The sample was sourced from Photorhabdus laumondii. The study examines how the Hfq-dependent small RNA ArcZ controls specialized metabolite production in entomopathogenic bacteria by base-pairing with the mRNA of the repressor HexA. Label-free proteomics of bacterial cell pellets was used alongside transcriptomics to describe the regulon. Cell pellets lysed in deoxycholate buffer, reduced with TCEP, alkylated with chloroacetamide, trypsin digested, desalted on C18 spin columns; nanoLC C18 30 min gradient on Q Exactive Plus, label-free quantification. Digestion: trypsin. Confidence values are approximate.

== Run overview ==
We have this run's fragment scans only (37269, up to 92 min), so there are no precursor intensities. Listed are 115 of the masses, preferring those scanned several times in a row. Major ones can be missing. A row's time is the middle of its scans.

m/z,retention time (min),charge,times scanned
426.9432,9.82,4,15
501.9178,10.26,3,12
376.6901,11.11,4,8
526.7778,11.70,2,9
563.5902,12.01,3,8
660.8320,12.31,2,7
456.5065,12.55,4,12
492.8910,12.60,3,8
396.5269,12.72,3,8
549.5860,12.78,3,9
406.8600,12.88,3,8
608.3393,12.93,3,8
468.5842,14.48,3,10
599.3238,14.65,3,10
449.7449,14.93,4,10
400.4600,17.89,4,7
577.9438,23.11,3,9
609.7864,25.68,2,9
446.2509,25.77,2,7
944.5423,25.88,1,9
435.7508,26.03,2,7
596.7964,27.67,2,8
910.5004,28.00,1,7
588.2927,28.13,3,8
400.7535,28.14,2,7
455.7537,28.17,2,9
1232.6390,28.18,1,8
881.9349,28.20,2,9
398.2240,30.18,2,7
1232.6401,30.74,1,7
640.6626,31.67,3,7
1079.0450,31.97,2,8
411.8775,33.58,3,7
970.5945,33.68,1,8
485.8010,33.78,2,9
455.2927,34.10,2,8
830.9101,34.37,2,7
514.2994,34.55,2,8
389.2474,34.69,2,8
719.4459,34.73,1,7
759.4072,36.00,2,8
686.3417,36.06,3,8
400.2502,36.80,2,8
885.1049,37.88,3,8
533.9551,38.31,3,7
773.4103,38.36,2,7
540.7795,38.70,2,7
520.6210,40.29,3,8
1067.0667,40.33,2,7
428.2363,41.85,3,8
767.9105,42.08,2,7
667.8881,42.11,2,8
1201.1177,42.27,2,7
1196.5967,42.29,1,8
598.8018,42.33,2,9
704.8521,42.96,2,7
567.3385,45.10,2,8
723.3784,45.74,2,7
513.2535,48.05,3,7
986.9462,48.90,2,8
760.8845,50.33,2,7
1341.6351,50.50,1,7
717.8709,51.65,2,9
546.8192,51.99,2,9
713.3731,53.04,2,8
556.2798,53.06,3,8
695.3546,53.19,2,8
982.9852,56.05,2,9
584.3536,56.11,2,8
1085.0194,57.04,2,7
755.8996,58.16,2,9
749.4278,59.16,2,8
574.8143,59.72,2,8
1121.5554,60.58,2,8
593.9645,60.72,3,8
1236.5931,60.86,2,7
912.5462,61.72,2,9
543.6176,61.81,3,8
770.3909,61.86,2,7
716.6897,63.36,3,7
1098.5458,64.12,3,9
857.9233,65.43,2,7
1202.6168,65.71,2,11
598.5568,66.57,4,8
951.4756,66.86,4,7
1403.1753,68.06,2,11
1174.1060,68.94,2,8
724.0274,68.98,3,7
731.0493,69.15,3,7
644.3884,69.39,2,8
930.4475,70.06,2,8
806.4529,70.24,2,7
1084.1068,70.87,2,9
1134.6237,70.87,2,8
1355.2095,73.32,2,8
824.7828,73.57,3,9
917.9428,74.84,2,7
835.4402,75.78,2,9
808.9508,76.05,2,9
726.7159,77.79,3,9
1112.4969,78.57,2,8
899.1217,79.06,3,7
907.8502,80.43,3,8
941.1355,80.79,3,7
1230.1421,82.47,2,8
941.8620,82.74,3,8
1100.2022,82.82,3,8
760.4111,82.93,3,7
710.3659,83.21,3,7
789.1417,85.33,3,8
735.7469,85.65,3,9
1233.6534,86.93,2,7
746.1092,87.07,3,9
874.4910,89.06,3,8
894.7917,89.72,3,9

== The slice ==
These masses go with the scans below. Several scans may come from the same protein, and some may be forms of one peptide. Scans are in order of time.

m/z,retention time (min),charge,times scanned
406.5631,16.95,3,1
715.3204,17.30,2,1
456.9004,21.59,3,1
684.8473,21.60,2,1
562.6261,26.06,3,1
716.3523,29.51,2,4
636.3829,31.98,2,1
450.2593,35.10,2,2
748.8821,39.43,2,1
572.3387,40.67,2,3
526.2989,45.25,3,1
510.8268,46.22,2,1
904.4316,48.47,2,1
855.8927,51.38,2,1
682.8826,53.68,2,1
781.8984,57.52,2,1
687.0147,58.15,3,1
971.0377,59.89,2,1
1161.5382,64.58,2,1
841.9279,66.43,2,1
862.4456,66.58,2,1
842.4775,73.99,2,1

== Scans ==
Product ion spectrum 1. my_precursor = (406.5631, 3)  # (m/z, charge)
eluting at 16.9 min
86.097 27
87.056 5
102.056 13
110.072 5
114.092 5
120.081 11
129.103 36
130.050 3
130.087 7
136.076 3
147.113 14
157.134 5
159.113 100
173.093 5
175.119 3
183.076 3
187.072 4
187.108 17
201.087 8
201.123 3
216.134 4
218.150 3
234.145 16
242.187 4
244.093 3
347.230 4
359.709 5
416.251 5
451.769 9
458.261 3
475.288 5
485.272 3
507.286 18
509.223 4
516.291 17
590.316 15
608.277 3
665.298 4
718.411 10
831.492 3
Assignment: VTGVTVGVDKDK (75%)
Protein: Adhesin (GPY51_08290, A0A6L9JI23), if the peptide is right
Assigned peaks:
86.097 27 none
87.056 5 none
102.056 13 none
110.072 5 none
114.092 5 none
120.081 11 none
129.103 36 y1-18
130.050 3 none
130.087 7 y1-17
136.076 3 none
147.113 14 y1
157.134 5 none
159.113 100 none
173.093 5 none
175.119 3 none
183.076 3 none
187.072 4 none
187.108 17 y3-17^2
201.087 8 none
201.123 3 b2
216.134 4 none
218.150 3 none
234.145 16 none
242.187 4 none
244.093 3 none
347.230 4 none
359.709 5 none
416.251 5 none
451.769 9 none
458.261 3 b5
475.288 5 none
485.272 3 none
507.286 18 none
509.223 4 none
516.291 17 none
590.316 15 none
608.277 3 none
665.298 4 none
718.411 10 none
831.492 3 none

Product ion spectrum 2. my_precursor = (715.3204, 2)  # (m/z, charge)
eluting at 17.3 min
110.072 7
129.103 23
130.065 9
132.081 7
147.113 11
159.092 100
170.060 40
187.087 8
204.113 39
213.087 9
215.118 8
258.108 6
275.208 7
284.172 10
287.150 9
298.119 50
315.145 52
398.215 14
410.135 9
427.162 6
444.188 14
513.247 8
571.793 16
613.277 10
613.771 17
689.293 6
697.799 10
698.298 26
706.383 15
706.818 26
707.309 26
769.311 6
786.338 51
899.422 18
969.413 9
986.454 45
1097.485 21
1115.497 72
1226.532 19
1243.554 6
Assignment: WQESLSGEDNHK (99%)
Protein: TetR/AcrR family transcriptional regulator (GPY51_03630, A0A6L9JJY2)
Assigned peaks:
110.072 7 imm H
129.103 23 y1-18
130.065 9 none
132.081 7 none
147.113 11 y1
159.092 100 imm W
170.060 40 none
187.087 8 none
204.113 39 none
213.087 9 none
215.118 8 none
258.108 6 int(QE)
275.208 7 none
284.172 10 y2
287.150 9 a2
298.119 50 b2-17
315.145 52 b2
398.215 14 y3
410.135 9 none
427.162 6 b3-17
444.188 14 b3
513.247 8 y4
571.793 16 none
613.277 10 y11-18^2
613.771 17 y11-17^2
689.293 6 none
697.799 10 none
698.298 26 none
706.383 15 none
706.818 26 none
707.309 26 none
769.311 6 y7-17
786.338 51 y7
899.422 18 y8
969.413 9 none
986.454 45 y9
1097.485 21 y10-18
1115.497 72 y10
1226.532 19 y11-17
1243.554 6 y11

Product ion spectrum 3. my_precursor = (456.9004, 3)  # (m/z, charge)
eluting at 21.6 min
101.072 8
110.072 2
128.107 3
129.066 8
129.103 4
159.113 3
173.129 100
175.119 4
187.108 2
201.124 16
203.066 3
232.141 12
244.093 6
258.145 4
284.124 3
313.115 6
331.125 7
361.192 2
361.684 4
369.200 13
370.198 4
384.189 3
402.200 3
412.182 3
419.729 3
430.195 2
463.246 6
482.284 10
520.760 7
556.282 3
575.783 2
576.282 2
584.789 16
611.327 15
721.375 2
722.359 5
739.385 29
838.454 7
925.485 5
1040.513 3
Assignment: SLGADSVQELHGR (99%)
Protein: 4-hydroxy-3-methylbut-2-enyl diphosphate reductase (ispH, Q7N8W9)
Assigned peaks:
101.072 8 imm Q
110.072 2 imm H
128.107 3 none
129.066 8 int(GA)
129.103 4 none
159.113 3 int(SV-28)
173.129 100 a2
175.119 4 y1
187.108 2 int(SV)
201.124 16 b2
203.066 3 int(DS)
232.141 12 y2
244.093 6 int(GAD)
258.145 4 b3
284.124 3 none
313.115 6 none
331.125 7 int(GADS)
361.192 2 y6-18^2
361.684 4 y6-17^2
369.200 13 y3
370.198 4 y6^2
384.189 3 none
402.200 3 none
412.182 3 none
419.729 3 y7^2
430.195 2 int(DSVQ)
463.246 6 y8^2
482.284 10 y4
520.760 7 y9^2
556.282 3 y10^2
575.783 2 y11-18^2
576.282 2 y11-17^2
584.789 16 y11^2
611.327 15 y5
721.375 2 y6-18
722.359 5 y6-17
739.385 29 y6
838.454 7 y7
925.485 5 y8
1040.513 3 y9

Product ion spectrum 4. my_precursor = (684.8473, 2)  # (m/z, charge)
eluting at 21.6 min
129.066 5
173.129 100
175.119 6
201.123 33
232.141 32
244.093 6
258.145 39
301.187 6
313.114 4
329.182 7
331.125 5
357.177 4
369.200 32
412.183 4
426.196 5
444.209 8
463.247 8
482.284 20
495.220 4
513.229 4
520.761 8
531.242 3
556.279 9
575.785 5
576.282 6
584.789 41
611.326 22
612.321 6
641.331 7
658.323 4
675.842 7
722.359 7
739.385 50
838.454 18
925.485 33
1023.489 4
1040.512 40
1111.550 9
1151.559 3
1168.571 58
Same neutral mass as scan 3, at another charge and at about the same time. The peaks in common include scan 3's y6, y7, y8, y8^2, y9, y9^2, y10^2 and y11^2.
Assignment: SLGADSVQELHGR (99%)
Protein: 4-hydroxy-3-methylbut-2-enyl diphosphate reductase (ispH, Q7N8W9)
Assigned peaks:
129.066 5 int(GA)
173.129 100 a2
175.119 6 y1
201.123 33 b2
232.141 32 y2
244.093 6 int(GAD)
258.145 39 b3
301.187 6 a4
313.114 4 none
329.182 7 b4
331.125 5 int(GADS)
357.177 4 int(VQE)
369.200 32 y3
412.183 4 none
426.196 5 b5-18
444.209 8 b5
463.247 8 y8^2
482.284 20 y4
495.220 4 none
513.229 4 b6-18
520.761 8 y9^2
531.242 3 b6
556.279 9 y10^2
575.785 5 y11-18^2
576.282 6 y11-18^2 iso1
584.789 41 y11^2
611.326 22 y5
612.321 6 y5 iso1
641.331 7 y12^2
658.323 4 none
675.842 7 prec-18^2
722.359 7 y6-17
739.385 50 y6
838.454 18 y7
925.485 33 y8
1023.489 4 y9-17
1040.512 40 y9
1111.550 9 y10
1151.559 3 none
1168.571 58 y11

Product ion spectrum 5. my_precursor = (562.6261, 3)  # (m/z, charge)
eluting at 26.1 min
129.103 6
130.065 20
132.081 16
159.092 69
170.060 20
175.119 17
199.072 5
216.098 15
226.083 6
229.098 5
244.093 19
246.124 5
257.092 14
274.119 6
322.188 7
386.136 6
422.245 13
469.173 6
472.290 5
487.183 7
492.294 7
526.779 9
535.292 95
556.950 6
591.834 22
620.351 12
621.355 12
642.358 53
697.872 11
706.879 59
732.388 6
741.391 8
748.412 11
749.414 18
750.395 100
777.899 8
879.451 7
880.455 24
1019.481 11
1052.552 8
Assignment: WSETLPESQRPTVR (99%)
Protein: Pyridoxal phosphatase (GPY51_02470, A0A6L9JMZ9)
Assigned peaks:
129.103 6 none
130.065 20 none
132.081 16 none
159.092 69 imm W
170.060 20 none
175.119 17 y1
199.072 5 none
216.098 15 int(SQ)
226.083 6 none
229.098 5 none
244.093 19 none
246.124 5 a2
257.092 14 none
274.119 6 b2
322.188 7 none
386.136 6 none
422.245 13 y7^2
469.173 6 none
472.290 5 y4
487.183 7 none
492.294 7 none
526.779 9 y9-17^2
535.292 95 y9^2
556.950 6 prec-17^3
591.834 22 y10^2
620.351 12 none
621.355 12 none
642.358 53 y11^2
697.872 11 y12-18^2
706.879 59 y12^2
732.388 6 none
741.391 8 y13-18^2
748.412 11 none
749.414 18 none
750.395 100 y13^2
777.899 8 none
879.451 7 none
880.455 24 none
1019.481 11 none
1052.552 8 y9-17
Likely interfering peptide: NEMQQAVFR/2 at m/z 561.77, with b2 244.093, y2 322.188, y4 492.294, y5 620.351, y6 748.412, y7 879.451

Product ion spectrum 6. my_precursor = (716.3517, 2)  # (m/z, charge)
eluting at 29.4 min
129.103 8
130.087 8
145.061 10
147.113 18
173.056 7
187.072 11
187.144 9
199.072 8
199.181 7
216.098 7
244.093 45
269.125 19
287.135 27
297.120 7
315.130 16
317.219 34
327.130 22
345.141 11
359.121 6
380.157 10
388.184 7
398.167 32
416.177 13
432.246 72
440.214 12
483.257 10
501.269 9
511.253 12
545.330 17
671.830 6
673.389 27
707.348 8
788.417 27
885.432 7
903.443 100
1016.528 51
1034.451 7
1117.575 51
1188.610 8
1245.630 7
Assignment: no peptide assigned

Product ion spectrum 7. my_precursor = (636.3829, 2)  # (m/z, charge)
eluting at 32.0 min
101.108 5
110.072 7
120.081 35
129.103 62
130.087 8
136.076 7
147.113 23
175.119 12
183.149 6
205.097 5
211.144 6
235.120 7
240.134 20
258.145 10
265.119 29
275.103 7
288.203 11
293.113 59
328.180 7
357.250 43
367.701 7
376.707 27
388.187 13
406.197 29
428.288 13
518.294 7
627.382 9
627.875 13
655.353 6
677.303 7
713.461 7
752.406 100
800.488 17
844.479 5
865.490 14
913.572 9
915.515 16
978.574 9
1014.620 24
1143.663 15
Assignment: KETLSTALAPLK (99%)
Protein: TetR/AcrR family transcriptional regulator (GPY51_03630, A0A6L9JJY2)
Assigned peaks:
101.108 5 a1
110.072 7 none
120.081 35 none
129.103 62 y1-18
130.087 8 y1-17
136.076 7 none
147.113 23 y1
175.119 12 none
183.149 6 none
205.097 5 none
211.144 6 none
235.120 7 none
240.134 20 b2-18
258.145 10 b2
265.119 29 none
275.103 7 none
288.203 11 none
293.113 59 none
328.180 7 none
357.250 43 y3
367.701 7 none
376.707 27 none
388.187 13 none
406.197 29 none
428.288 13 y4
518.294 7 none
627.382 9 prec-18^2
627.875 13 prec-17^2
655.353 6 none
677.303 7 none
713.461 7 y7
752.406 100 none
800.488 17 y8
844.479 5 b8
865.490 14 none
913.572 9 y9
915.515 16 b9
978.574 9 none
1014.620 24 y10
1143.663 15 y11

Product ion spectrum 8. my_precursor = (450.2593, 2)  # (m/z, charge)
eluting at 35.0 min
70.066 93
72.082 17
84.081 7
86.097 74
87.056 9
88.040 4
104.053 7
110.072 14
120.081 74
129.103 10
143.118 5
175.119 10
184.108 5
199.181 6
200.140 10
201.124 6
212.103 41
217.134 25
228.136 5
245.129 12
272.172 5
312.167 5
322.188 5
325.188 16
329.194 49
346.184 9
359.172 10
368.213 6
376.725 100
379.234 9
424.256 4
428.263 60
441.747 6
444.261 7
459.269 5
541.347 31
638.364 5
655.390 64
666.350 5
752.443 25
Assignment: FPNIVGPR (99%)
Protein: 4-hydroxy-3-methylbut-2-enyl diphosphate reductase (ispH, Q7N8W9)
Assigned peaks:
70.066 93 imm P
72.082 17 imm V
84.081 7 none
86.097 74 imm L/I
87.056 9 imm N
88.040 4 none
104.053 7 none
110.072 14 none
120.081 74 imm F
129.103 10 none
143.118 5 none
175.119 10 y1
184.108 5 int(PN-28)
199.181 6 none
200.140 10 int(NI-28)
201.124 6 none
212.103 41 int(PN)
217.134 25 a2
228.136 5 int(NI)
245.129 12 b2
272.172 5 y2
312.167 5 y3-17
322.188 5 none
325.188 16 int(PNI)
329.194 49 y3
346.184 9 none
359.172 10 b3
368.213 6 y7-17^2
376.725 100 y7^2
379.234 9 none
424.256 4 int(PNIV)
428.263 60 y4
441.747 6 prec-17^2
444.261 7 none
459.269 5 none
541.347 31 y5
638.364 5 y6-17
655.390 64 y6
666.350 5 none
752.443 25 y7

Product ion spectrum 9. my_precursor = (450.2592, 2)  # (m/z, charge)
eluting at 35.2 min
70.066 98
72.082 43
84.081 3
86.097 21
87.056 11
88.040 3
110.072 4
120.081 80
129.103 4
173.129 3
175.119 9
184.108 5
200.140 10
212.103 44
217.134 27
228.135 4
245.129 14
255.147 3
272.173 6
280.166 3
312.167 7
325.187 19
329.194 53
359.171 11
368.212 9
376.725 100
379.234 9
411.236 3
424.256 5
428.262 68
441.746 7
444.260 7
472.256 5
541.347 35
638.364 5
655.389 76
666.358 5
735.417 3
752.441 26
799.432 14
Same precursor as scan 8 and at about the same time. Shared peaks include scan 8's y1, y2, y3, y4, y5, y6, y7 and y7^2.
Assignment: FPNIVGPR (99%)
Protein: 4-hydroxy-3-methylbut-2-enyl diphosphate reductase (ispH, Q7N8W9)
Assigned peaks:
70.066 98 imm P
72.082 43 imm V
84.081 3 none
86.097 21 imm L/I
87.056 11 imm N
88.040 3 none
110.072 4 none
120.081 80 imm F
129.103 4 none
173.129 3 none
175.119 9 y1
184.108 5 int(PN-28)
200.140 10 int(NI-28)
212.103 44 int(PN)
217.134 27 a2
228.135 4 int(NI)
245.129 14 b2
255.147 3 y2-17
272.173 6 y2
280.166 3 none
312.167 7 y3-17
325.187 19 int(PNI)
329.194 53 y3
359.171 11 b3
368.212 9 y7-17^2
376.725 100 y7^2
379.234 9 none
411.236 3 y4-17
424.256 5 int(PNIV)
428.262 68 y4
441.746 7 prec-17^2
444.260 7 a4
472.256 5 b4
541.347 35 y5
638.364 5 y6-17
655.389 76 y6
666.358 5 none
735.417 3 y7-17
752.441 26 y7
799.432 14 none

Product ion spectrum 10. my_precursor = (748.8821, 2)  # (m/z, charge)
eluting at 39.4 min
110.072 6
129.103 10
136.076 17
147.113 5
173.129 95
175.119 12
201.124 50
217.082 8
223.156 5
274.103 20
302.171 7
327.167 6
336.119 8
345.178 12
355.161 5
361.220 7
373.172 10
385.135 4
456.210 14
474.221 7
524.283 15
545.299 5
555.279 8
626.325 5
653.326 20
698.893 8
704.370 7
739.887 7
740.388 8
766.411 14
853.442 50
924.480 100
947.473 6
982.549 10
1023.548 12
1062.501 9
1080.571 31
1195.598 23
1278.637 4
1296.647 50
Assignment: no reliable match

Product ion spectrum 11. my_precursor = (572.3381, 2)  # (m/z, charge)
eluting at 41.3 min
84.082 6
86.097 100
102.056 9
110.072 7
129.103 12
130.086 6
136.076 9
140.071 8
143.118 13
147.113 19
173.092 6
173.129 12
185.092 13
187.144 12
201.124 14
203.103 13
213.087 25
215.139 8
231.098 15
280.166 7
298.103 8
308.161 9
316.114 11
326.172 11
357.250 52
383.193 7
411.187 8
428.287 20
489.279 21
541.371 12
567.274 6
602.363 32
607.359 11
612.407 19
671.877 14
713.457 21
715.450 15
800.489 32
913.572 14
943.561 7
Against scan 7, this peptide measures about 128.09 Da lighter. The peaks in common include that scan's y1, y3, y4, y7, y8 and y9.
Assignment: ETLSTALAPLK (99%)
Protein: TetR/AcrR family transcriptional regulator (GPY51_03630, A0A6L9JJY2)
Assigned peaks:
84.082 6 imm K-17
86.097 100 imm L/I
102.056 9 a1
110.072 7 none
129.103 12 y1-18
130.086 6 y1-17
136.076 9 none
140.071 8 none
143.118 13 none
147.113 19 y1
173.092 6 int(TA)
173.129 12 int(LS-28)
185.092 13 none
187.144 12 int(TL-28)
201.124 14 int(LS)
203.103 13 a2
213.087 25 b2-18
215.139 8 int(TL)
231.098 15 b2
280.166 7 none
298.103 8 none
308.161 9 none
316.114 11 none
326.172 11 b3-18
357.250 52 y3
383.193 7 none
411.187 8 none
428.287 20 y4
489.279 21 none
541.371 12 y5
567.274 6 none
602.363 32 none
607.359 11 none
612.407 19 y6
671.877 14 none
713.457 21 y7
715.450 15 none
800.489 32 y8
913.572 14 y9
943.561 7 none

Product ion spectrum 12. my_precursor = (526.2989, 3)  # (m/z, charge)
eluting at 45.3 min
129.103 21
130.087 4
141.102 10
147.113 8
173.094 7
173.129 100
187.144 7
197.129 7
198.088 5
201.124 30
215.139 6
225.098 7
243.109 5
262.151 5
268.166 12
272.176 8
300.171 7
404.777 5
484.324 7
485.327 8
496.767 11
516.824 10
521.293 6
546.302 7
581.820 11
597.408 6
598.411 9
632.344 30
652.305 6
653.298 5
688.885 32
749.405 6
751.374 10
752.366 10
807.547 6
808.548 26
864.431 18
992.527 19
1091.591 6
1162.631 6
Assignment: no peptide assigned

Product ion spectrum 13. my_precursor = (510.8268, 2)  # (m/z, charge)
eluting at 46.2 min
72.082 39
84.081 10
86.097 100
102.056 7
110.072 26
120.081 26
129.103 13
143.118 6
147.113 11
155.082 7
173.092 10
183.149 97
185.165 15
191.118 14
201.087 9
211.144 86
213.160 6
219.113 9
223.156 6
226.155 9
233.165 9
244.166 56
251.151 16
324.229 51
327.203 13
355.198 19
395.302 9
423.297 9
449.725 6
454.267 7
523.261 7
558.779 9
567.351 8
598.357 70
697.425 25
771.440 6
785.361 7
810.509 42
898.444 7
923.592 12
Assignment: not identified

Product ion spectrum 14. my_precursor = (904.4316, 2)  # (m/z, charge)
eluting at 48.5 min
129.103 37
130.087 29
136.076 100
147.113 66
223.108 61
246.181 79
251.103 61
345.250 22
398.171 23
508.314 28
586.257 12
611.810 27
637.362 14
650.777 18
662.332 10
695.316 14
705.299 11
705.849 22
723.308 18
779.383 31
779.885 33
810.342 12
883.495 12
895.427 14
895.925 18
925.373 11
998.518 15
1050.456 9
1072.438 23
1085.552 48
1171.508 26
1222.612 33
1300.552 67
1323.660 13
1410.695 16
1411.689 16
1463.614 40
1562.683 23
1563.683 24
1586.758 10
Assignment: SYFSTHSDFVEYVVK (99%)
Protein: TetR/AcrR family transcriptional regulator (GPY51_03630, A0A6L9JJY2)
Assigned peaks:
129.103 37 y1-18
130.087 29 y1-17
136.076 100 imm Y
147.113 66 y1
223.108 61 a2
246.181 79 y2
251.103 61 b2
345.250 22 y3
398.171 23 b3
508.314 28 y4
586.257 12 b5
611.810 27 y10^2
637.362 14 y5
650.777 18 b11^2
662.332 10 y11^2
695.316 14 a6
705.299 11 b6-18
705.849 22 y12^2
723.308 18 b6
779.383 31 y13^2
779.885 33 y13^2 iso1
810.342 12 b7
883.495 12 y7
895.427 14 prec-18^2
895.925 18 prec-17^2
925.373 11 b8
998.518 15 y8
1050.456 9 none
1072.438 23 b9
1085.552 48 y9
1171.508 26 b10
1222.612 33 y10
1300.552 67 b11
1323.660 13 y11
1410.695 16 y12
1411.689 16 y12 iso1
1463.614 40 b12
1562.683 23 b13
1563.683 24 b13 iso1
1586.758 10 none

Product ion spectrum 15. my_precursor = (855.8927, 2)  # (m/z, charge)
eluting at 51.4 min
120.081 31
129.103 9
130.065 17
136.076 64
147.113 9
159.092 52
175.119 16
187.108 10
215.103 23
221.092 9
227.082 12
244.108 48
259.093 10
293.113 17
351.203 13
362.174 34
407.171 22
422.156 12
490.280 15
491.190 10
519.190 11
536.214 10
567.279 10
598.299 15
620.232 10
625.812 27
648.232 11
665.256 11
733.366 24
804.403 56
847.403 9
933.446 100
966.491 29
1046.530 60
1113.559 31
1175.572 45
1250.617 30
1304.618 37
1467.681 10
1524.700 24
Assignment: WGYEEIEANEALMR (99%)
Protein: TetR/AcrR family transcriptional regulator (GPY51_03630, A0A6L9JJY2)
Assigned peaks:
120.081 31 none
129.103 9 none
130.065 17 none
136.076 64 imm Y
147.113 9 none
159.092 52 imm W
175.119 16 y1
187.108 10 none
215.103 23 none
221.092 9 int(GY)
227.082 12 none
244.108 48 b2
259.093 10 int(EE)
293.113 17 int(YE)
351.203 13 none
362.174 34 none
407.171 22 b3
422.156 12 int(YEE)
490.280 15 y4
491.190 10 none
519.190 11 none
536.214 10 b4
567.279 10 none
598.299 15 none
620.232 10 none
625.812 27 none
648.232 11 none
665.256 11 b5
733.366 24 y6
804.403 56 y7
847.403 9 none
933.446 100 y8
966.491 29 none
1046.530 60 y9
1113.559 31 none
1175.572 45 y10
1250.617 30 none
1304.618 37 y11
1467.681 10 y12
1524.700 24 y13
Likely interfering peptide: DVFVHFSAIQSEGFK/2 at m/z 855.93, with y1 147.113, b2 215.103, y3 351.203, b3 362.174, y5 567.279, b5 598.299, y9 966.491, y10 1113.559, y11 1250.617

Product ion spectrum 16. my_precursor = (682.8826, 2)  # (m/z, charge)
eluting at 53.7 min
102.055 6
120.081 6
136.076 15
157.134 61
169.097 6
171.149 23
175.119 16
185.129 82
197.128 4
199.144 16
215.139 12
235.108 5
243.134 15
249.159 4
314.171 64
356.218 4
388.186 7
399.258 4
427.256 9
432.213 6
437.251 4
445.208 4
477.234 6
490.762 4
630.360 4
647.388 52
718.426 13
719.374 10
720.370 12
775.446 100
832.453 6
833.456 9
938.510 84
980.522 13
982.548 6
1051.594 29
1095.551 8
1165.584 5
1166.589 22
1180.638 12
Assignment: ALELYGAPIYVR (99%)
Protein: 4-hydroxy-3-methylbut-2-enyl diphosphate reductase (ispH, Q7N8W9)
Assigned peaks:
102.055 6 imm E
120.081 6 none
136.076 15 imm Y
157.134 61 a2
169.097 6 int(AP)
171.149 23 none
175.119 16 y1
185.129 82 b2
197.128 4 none
199.144 16 none
215.139 12 int(LE-28)
235.108 5 none
243.134 15 int(LE)
249.159 4 none
314.171 64 b3
356.218 4 int(LEL)
388.186 7 none
399.258 4 a4
427.256 9 b4
432.213 6 none
437.251 4 y3
445.208 4 none
477.234 6 none
490.762 4 none
630.360 4 y5-17
647.388 52 y5
718.426 13 y6
719.374 10 none
720.370 12 none
775.446 100 y7
832.453 6 none
833.456 9 none
938.510 84 y8
980.522 13 none
982.548 6 none
1051.594 29 y9
1095.551 8 none
1165.584 5 none
1166.589 22 none
1180.638 12 y10

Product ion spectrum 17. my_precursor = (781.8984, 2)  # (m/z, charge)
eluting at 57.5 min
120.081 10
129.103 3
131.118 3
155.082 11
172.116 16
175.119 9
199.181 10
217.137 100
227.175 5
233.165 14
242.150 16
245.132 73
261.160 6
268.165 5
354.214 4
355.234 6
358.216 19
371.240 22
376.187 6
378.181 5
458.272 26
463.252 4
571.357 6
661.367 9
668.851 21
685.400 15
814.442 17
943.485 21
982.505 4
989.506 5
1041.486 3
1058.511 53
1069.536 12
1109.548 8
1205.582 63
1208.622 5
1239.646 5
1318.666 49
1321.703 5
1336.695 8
Assignment: MILFDEENLSPVR (99%)
Protein: TetR/AcrR family transcriptional regulator (GPY51_03630, A0A6L9JJY2)
Assigned peaks:
120.081 10 imm F
129.103 3 none
131.118 3 none
155.082 11 none
172.116 16 none
175.119 9 y1
199.181 10 int(IL-28)
217.137 100 a2
227.175 5 int(IL)
233.165 14 int(LF-28)
242.150 16 none
245.132 73 b2
261.160 6 int(LF)
268.165 5 none
354.214 4 y3-17
355.234 6 none
358.216 19 b3
371.240 22 y3
376.187 6 int(LFD)
378.181 5 none
458.272 26 y4
463.252 4 none
571.357 6 y5
661.367 9 none
668.851 21 none
685.400 15 y6
814.442 17 y7
943.485 21 y8
982.505 4 none
989.506 5 none
1041.486 3 y9-17
1058.511 53 y9
1069.536 12 none
1109.548 8 none
1205.582 63 y10
1208.622 5 none
1239.646 5 none
1318.666 49 y11
1321.703 5 none
1336.695 8 none

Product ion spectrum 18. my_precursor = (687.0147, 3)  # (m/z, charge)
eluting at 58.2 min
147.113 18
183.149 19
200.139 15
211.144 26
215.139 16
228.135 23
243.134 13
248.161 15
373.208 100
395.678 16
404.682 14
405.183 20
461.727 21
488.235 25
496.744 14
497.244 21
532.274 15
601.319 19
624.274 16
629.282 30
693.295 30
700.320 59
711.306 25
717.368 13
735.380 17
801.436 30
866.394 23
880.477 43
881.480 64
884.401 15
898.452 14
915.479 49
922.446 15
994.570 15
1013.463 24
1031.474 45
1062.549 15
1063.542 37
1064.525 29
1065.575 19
Assignment: AWYHAAPSFINLSIDPEK (99%)
Protein: Autoinducer-2 kinase (lsrK, Q7N2E1)
Assigned peaks:
147.113 18 y1
183.149 19 none
200.139 15 int(IN-28)
211.144 26 none
215.139 16 none
228.135 23 int(IN)
243.134 13 none
248.161 15 none
373.208 100 y3
395.678 16 none
404.682 14 none
405.183 20 none
461.727 21 none
488.235 25 y4
496.744 14 none
497.244 21 none
532.274 15 none
601.319 19 y5
624.274 16 none
629.282 30 b5
693.295 30 none
700.320 59 b6
711.306 25 none
717.368 13 none
735.380 17 none
801.436 30 y7
866.394 23 b8-18
880.477 43 none
881.480 64 none
884.401 15 b8
898.452 14 y8-17
915.479 49 y8
922.446 15 none
994.570 15 none
1013.463 24 b9-18
1031.474 45 b9
1062.549 15 none
1063.542 37 none
1064.525 29 none
1065.575 19 none

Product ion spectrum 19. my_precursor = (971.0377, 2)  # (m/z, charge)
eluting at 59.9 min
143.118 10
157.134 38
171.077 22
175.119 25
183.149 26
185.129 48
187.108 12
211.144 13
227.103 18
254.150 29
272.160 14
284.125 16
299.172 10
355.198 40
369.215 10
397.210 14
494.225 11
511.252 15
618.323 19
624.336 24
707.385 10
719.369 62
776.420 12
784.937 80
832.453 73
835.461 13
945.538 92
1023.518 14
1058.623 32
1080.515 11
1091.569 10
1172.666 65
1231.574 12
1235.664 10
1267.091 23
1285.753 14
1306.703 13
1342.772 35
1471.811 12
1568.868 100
Assignment: ALSTPEGLNIIITNETVR (99%)
Protein: Dihydrofolate reductase (GPY51_19565, A0A6L9JVQ4)
Assigned peaks:
143.118 10 none
157.134 38 a2
171.077 22 none
175.119 25 y1
183.149 26 none
185.129 48 b2
187.108 12 none
211.144 13 none
227.103 18 int(PE)
254.150 29 b3-18
272.160 14 b3
284.125 16 int(PEG)
299.172 10 none
355.198 40 b4-18
369.215 10 none
397.210 14 int(PEGL)
494.225 11 none
511.252 15 int(PEGLN)
618.323 19 y5
624.336 24 int(PEGLNI)
707.385 10 none
719.369 62 y6
776.420 12 y14-17^2
784.937 80 y14^2
832.453 73 y7
835.461 13 y15^2
945.538 92 y8
1023.518 14 none
1058.623 32 y9
1080.515 11 none
1091.569 10 none
1172.666 65 y10
1231.574 12 none
1235.664 10 none
1267.091 23 none
1285.753 14 y11
1306.703 13 none
1342.772 35 y12
1471.811 12 y13
1568.868 100 y14

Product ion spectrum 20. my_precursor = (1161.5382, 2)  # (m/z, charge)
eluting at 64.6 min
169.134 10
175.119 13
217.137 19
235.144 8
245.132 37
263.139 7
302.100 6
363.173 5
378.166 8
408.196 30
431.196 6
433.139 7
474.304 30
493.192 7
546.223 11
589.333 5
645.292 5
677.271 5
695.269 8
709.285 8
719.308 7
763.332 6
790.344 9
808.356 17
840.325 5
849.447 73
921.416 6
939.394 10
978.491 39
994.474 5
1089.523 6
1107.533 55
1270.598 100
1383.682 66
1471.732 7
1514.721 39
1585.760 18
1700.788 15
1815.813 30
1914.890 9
Assignment: LMYVDDAMLYEEPYDTVVR (99%)
Protein: Pyridoxal phosphatase (GPY51_02470, A0A6L9JMZ9)
Assigned peaks:
169.134 10 none
175.119 13 y1
217.137 19 a2
235.144 8 int(YV-28)
245.132 37 b2
263.139 7 int(YV)
302.100 6 int(DDA)
363.173 5 none
378.166 8 int(YVD)
408.196 30 b3
431.196 6 int(DAML)
433.139 7 int(DDAM)
474.304 30 y4
493.192 7 int(YVDD)
546.223 11 none
589.333 5 y5
645.292 5 none
677.271 5 none
695.269 8 none
709.285 8 none
719.308 7 b6-18
763.332 6 none
790.344 9 b7-18
808.356 17 b7
840.325 5 none
849.447 73 y7
921.416 6 none
939.394 10 b8
978.491 39 y8
994.474 5 none
1089.523 6 y9-18
1107.533 55 y9
1270.598 100 y10
1383.682 66 y11
1471.732 7 none
1514.721 39 y12
1585.760 18 y13
1700.788 15 y14
1815.813 30 y15
1914.890 9 y16

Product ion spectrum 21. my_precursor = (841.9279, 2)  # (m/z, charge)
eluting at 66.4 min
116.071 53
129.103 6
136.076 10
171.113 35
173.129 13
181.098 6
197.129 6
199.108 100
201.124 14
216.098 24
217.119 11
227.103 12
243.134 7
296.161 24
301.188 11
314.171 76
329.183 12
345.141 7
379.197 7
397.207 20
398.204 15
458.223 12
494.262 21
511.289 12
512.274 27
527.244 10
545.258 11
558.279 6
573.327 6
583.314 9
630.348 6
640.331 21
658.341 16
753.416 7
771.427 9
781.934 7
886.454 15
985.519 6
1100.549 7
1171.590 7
Assignment: SGAIESLLDVDAPTPTP (99%)
Protein: Dihydrofolate reductase (GPY51_19565, A0A6L9JVQ4)
Assigned peaks:
116.071 53 y1
129.103 6 none
136.076 10 none
171.113 35 none
173.129 13 int(SL-28)
181.098 6 none
197.129 6 none
199.108 100 y2-18
201.124 14 int(SL)
216.098 24 b3
217.119 11 y2
227.103 12 none
243.134 7 int(IE)
296.161 24 y3-18
301.188 11 a4
314.171 76 y3
329.183 12 b4
345.141 7 none
379.197 7 none
397.207 20 y4-18
398.204 15 none
458.223 12 b5
494.262 21 y5-18
511.289 12 none
512.274 27 y5
527.244 10 b6-18
545.258 11 b6
558.279 6 none
573.327 6 none
583.314 9 y6
630.348 6 a7
640.331 21 b7-18
658.341 16 b7
753.416 7 b8-18
771.427 9 b8
781.934 7 none
886.454 15 b9
985.519 6 b10
1100.549 7 b11
1171.590 7 b12

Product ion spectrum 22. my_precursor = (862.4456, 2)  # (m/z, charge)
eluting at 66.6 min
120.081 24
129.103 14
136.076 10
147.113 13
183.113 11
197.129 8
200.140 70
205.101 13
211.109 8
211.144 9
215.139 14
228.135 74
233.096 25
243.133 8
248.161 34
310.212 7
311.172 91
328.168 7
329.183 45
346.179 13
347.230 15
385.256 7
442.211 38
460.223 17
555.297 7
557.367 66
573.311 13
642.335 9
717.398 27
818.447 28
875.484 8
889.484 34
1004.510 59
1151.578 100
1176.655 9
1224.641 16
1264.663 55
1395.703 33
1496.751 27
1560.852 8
Assignment: NLTMLFDATC(cam)PLVTK (99%)
Protein: 4-hydroxy-3-methylbut-2-enyl diphosphate reductase (ispH, Q7N8W9)
Assigned peaks:
120.081 24 imm F
129.103 14 y1-18
136.076 10 none
147.113 13 y1
183.113 11 none
197.129 8 int(LT-18)
200.140 70 a2
205.101 13 int(TM-28)
211.109 8 b2-17
211.144 9 int(PL)
215.139 14 int(LT)
228.135 74 b2
233.096 25 int(TM)
243.133 8 none
248.161 34 y2
310.212 7 int(PLV)
311.172 91 b3-18
328.168 7 int(LTM-18)
329.183 45 b3
346.179 13 int(LTM)
347.230 15 y3
385.256 7 none
442.211 38 b4-18
460.223 17 b4
555.297 7 b5-18
557.367 66 y5
573.311 13 b5
642.335 9 none
717.398 27 y6
818.447 28 y7
875.484 8 none
889.484 34 y8
1004.510 59 y9
1151.578 100 y10
1176.655 9 none
1224.641 16 none
1264.663 55 y11
1395.703 33 y12
1496.751 27 y13
1560.852 8 none

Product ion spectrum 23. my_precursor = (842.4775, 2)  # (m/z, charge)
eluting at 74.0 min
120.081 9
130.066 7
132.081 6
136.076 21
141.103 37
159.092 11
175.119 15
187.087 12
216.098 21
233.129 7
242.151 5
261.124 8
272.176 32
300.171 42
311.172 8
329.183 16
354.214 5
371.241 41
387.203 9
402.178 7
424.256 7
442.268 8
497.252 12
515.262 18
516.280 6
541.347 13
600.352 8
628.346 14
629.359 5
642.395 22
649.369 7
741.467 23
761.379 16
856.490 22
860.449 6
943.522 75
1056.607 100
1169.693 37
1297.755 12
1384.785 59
Assignment: LWSQILSDVTGLPVR (99%)
Protein: Autoinducer-2 kinase (lsrK, Q7N2E1)
Assigned peaks:
120.081 9 none
130.066 7 none
132.081 6 none
136.076 21 none
141.103 37 none
159.092 11 imm W
175.119 15 y1
187.087 12 none
216.098 21 int(SQ)
233.129 7 none
242.151 5 int(QI)
261.124 8 none
272.176 32 a2
300.171 42 b2
311.172 8 int(SQI-18)
329.183 16 int(SQI)
354.214 5 y3-17
371.241 41 y3
387.203 9 b3
402.178 7 int(WSQ)
424.256 7 none
442.268 8 int(SQIL)
497.252 12 b4-18
515.262 18 b4
516.280 6 none
541.347 13 y5
600.352 8 a5
628.346 14 b5
629.359 5 b5 iso1
642.395 22 y6
649.369 7 none
741.467 23 y7
761.379 16 none
856.490 22 y8
860.449 6 none
943.522 75 none
1056.607 100 y10
1169.693 37 y11
1297.755 12 y12
1384.785 59 y13

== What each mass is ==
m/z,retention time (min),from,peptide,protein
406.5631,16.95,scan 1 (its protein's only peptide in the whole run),VTGVTVGVDKDK (uncertain),"Adhesin (A0A6L9JI23), if the peptide is right (rests on one peptide)"
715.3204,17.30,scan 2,WQESLSGEDNHK,TetR/AcrR family transcriptional regulator (A0A6L9JJY2)
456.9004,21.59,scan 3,SLGADSVQELHGR,ispH
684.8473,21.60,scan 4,SLGADSVQELHGR,ispH
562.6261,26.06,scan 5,WSETLPESQRPTVR,Pyridoxal phosphatase (A0A6L9JMZ9)
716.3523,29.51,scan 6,unknown,-
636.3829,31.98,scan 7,KETLSTALAPLK,TetR/AcrR family transcriptional regulator (A0A6L9JJY2)
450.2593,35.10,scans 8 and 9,FPNIVGPR,ispH
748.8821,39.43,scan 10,unknown,-
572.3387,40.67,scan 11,ETLSTALAPLK,TetR/AcrR family transcriptional regulator (A0A6L9JJY2)
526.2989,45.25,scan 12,unknown,-
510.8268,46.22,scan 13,unknown,-
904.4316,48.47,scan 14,SYFSTHSDFVEYVVK,TetR/AcrR family transcriptional regulator (A0A6L9JJY2)
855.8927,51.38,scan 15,WGYEEIEANEALMR,TetR/AcrR family transcriptional regulator (A0A6L9JJY2)
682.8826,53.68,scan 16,ALELYGAPIYVR,ispH
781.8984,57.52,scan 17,MILFDEENLSPVR,TetR/AcrR family transcriptional regulator (A0A6L9JJY2)
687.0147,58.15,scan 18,AWYHAAPSFINLSIDPEK,lsrK
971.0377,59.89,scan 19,ALSTPEGLNIIITNETVR,Dihydrofolate reductase (A0A6L9JVQ4)
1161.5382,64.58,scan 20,LMYVDDAMLYEEPYDTVVR,Pyridoxal phosphatase (A0A6L9JMZ9)
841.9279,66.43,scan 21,SGAIESLLDVDAPTPTP,Dihydrofolate reductase (A0A6L9JVQ4)
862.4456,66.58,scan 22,NLTMLFDATC(cam)PLVTK,ispH
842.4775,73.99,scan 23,LWSQILSDVTGLPVR,lsrK

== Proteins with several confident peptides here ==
- Scans 2, 7, 11, 14, 15 and 17: 6 peptides of TetR/AcrR family transcriptional regulator (GPY51_03630, A0A6L9JJY2). These scans cover residues 1-13, 52-66, 91-104, 114-125 and 136-147 of its 206 residues.
- Scans 3, 4, 8, 9, 16 and 22: 4 peptides of 4-hydroxy-3-methylbut-2-enyl diphosphate reductase (ispH, Q7N8W9). These scans cover residues 25-36, 88-102, 186-193 and 285-297 of its 317 residues.
- Scans 5 and 20: 2 peptides of Pyridoxal phosphatase (GPY51_02470, A0A6L9JMZ9). These scans cover residues 105-123 and 127-140 of its 272 residues.
- Scans 18 and 23: 2 peptides of Autoinducer-2 kinase (lsrK, Q7N2E1). These scans cover residues 370-387 and 434-448 of its 530 residues.
- Scans 19 and 21: 2 peptides of Dihydrofolate reductase (GPY51_19565, A0A6L9JVQ4). These scans cover residues 80-97 and 167-183 of its 183 residues.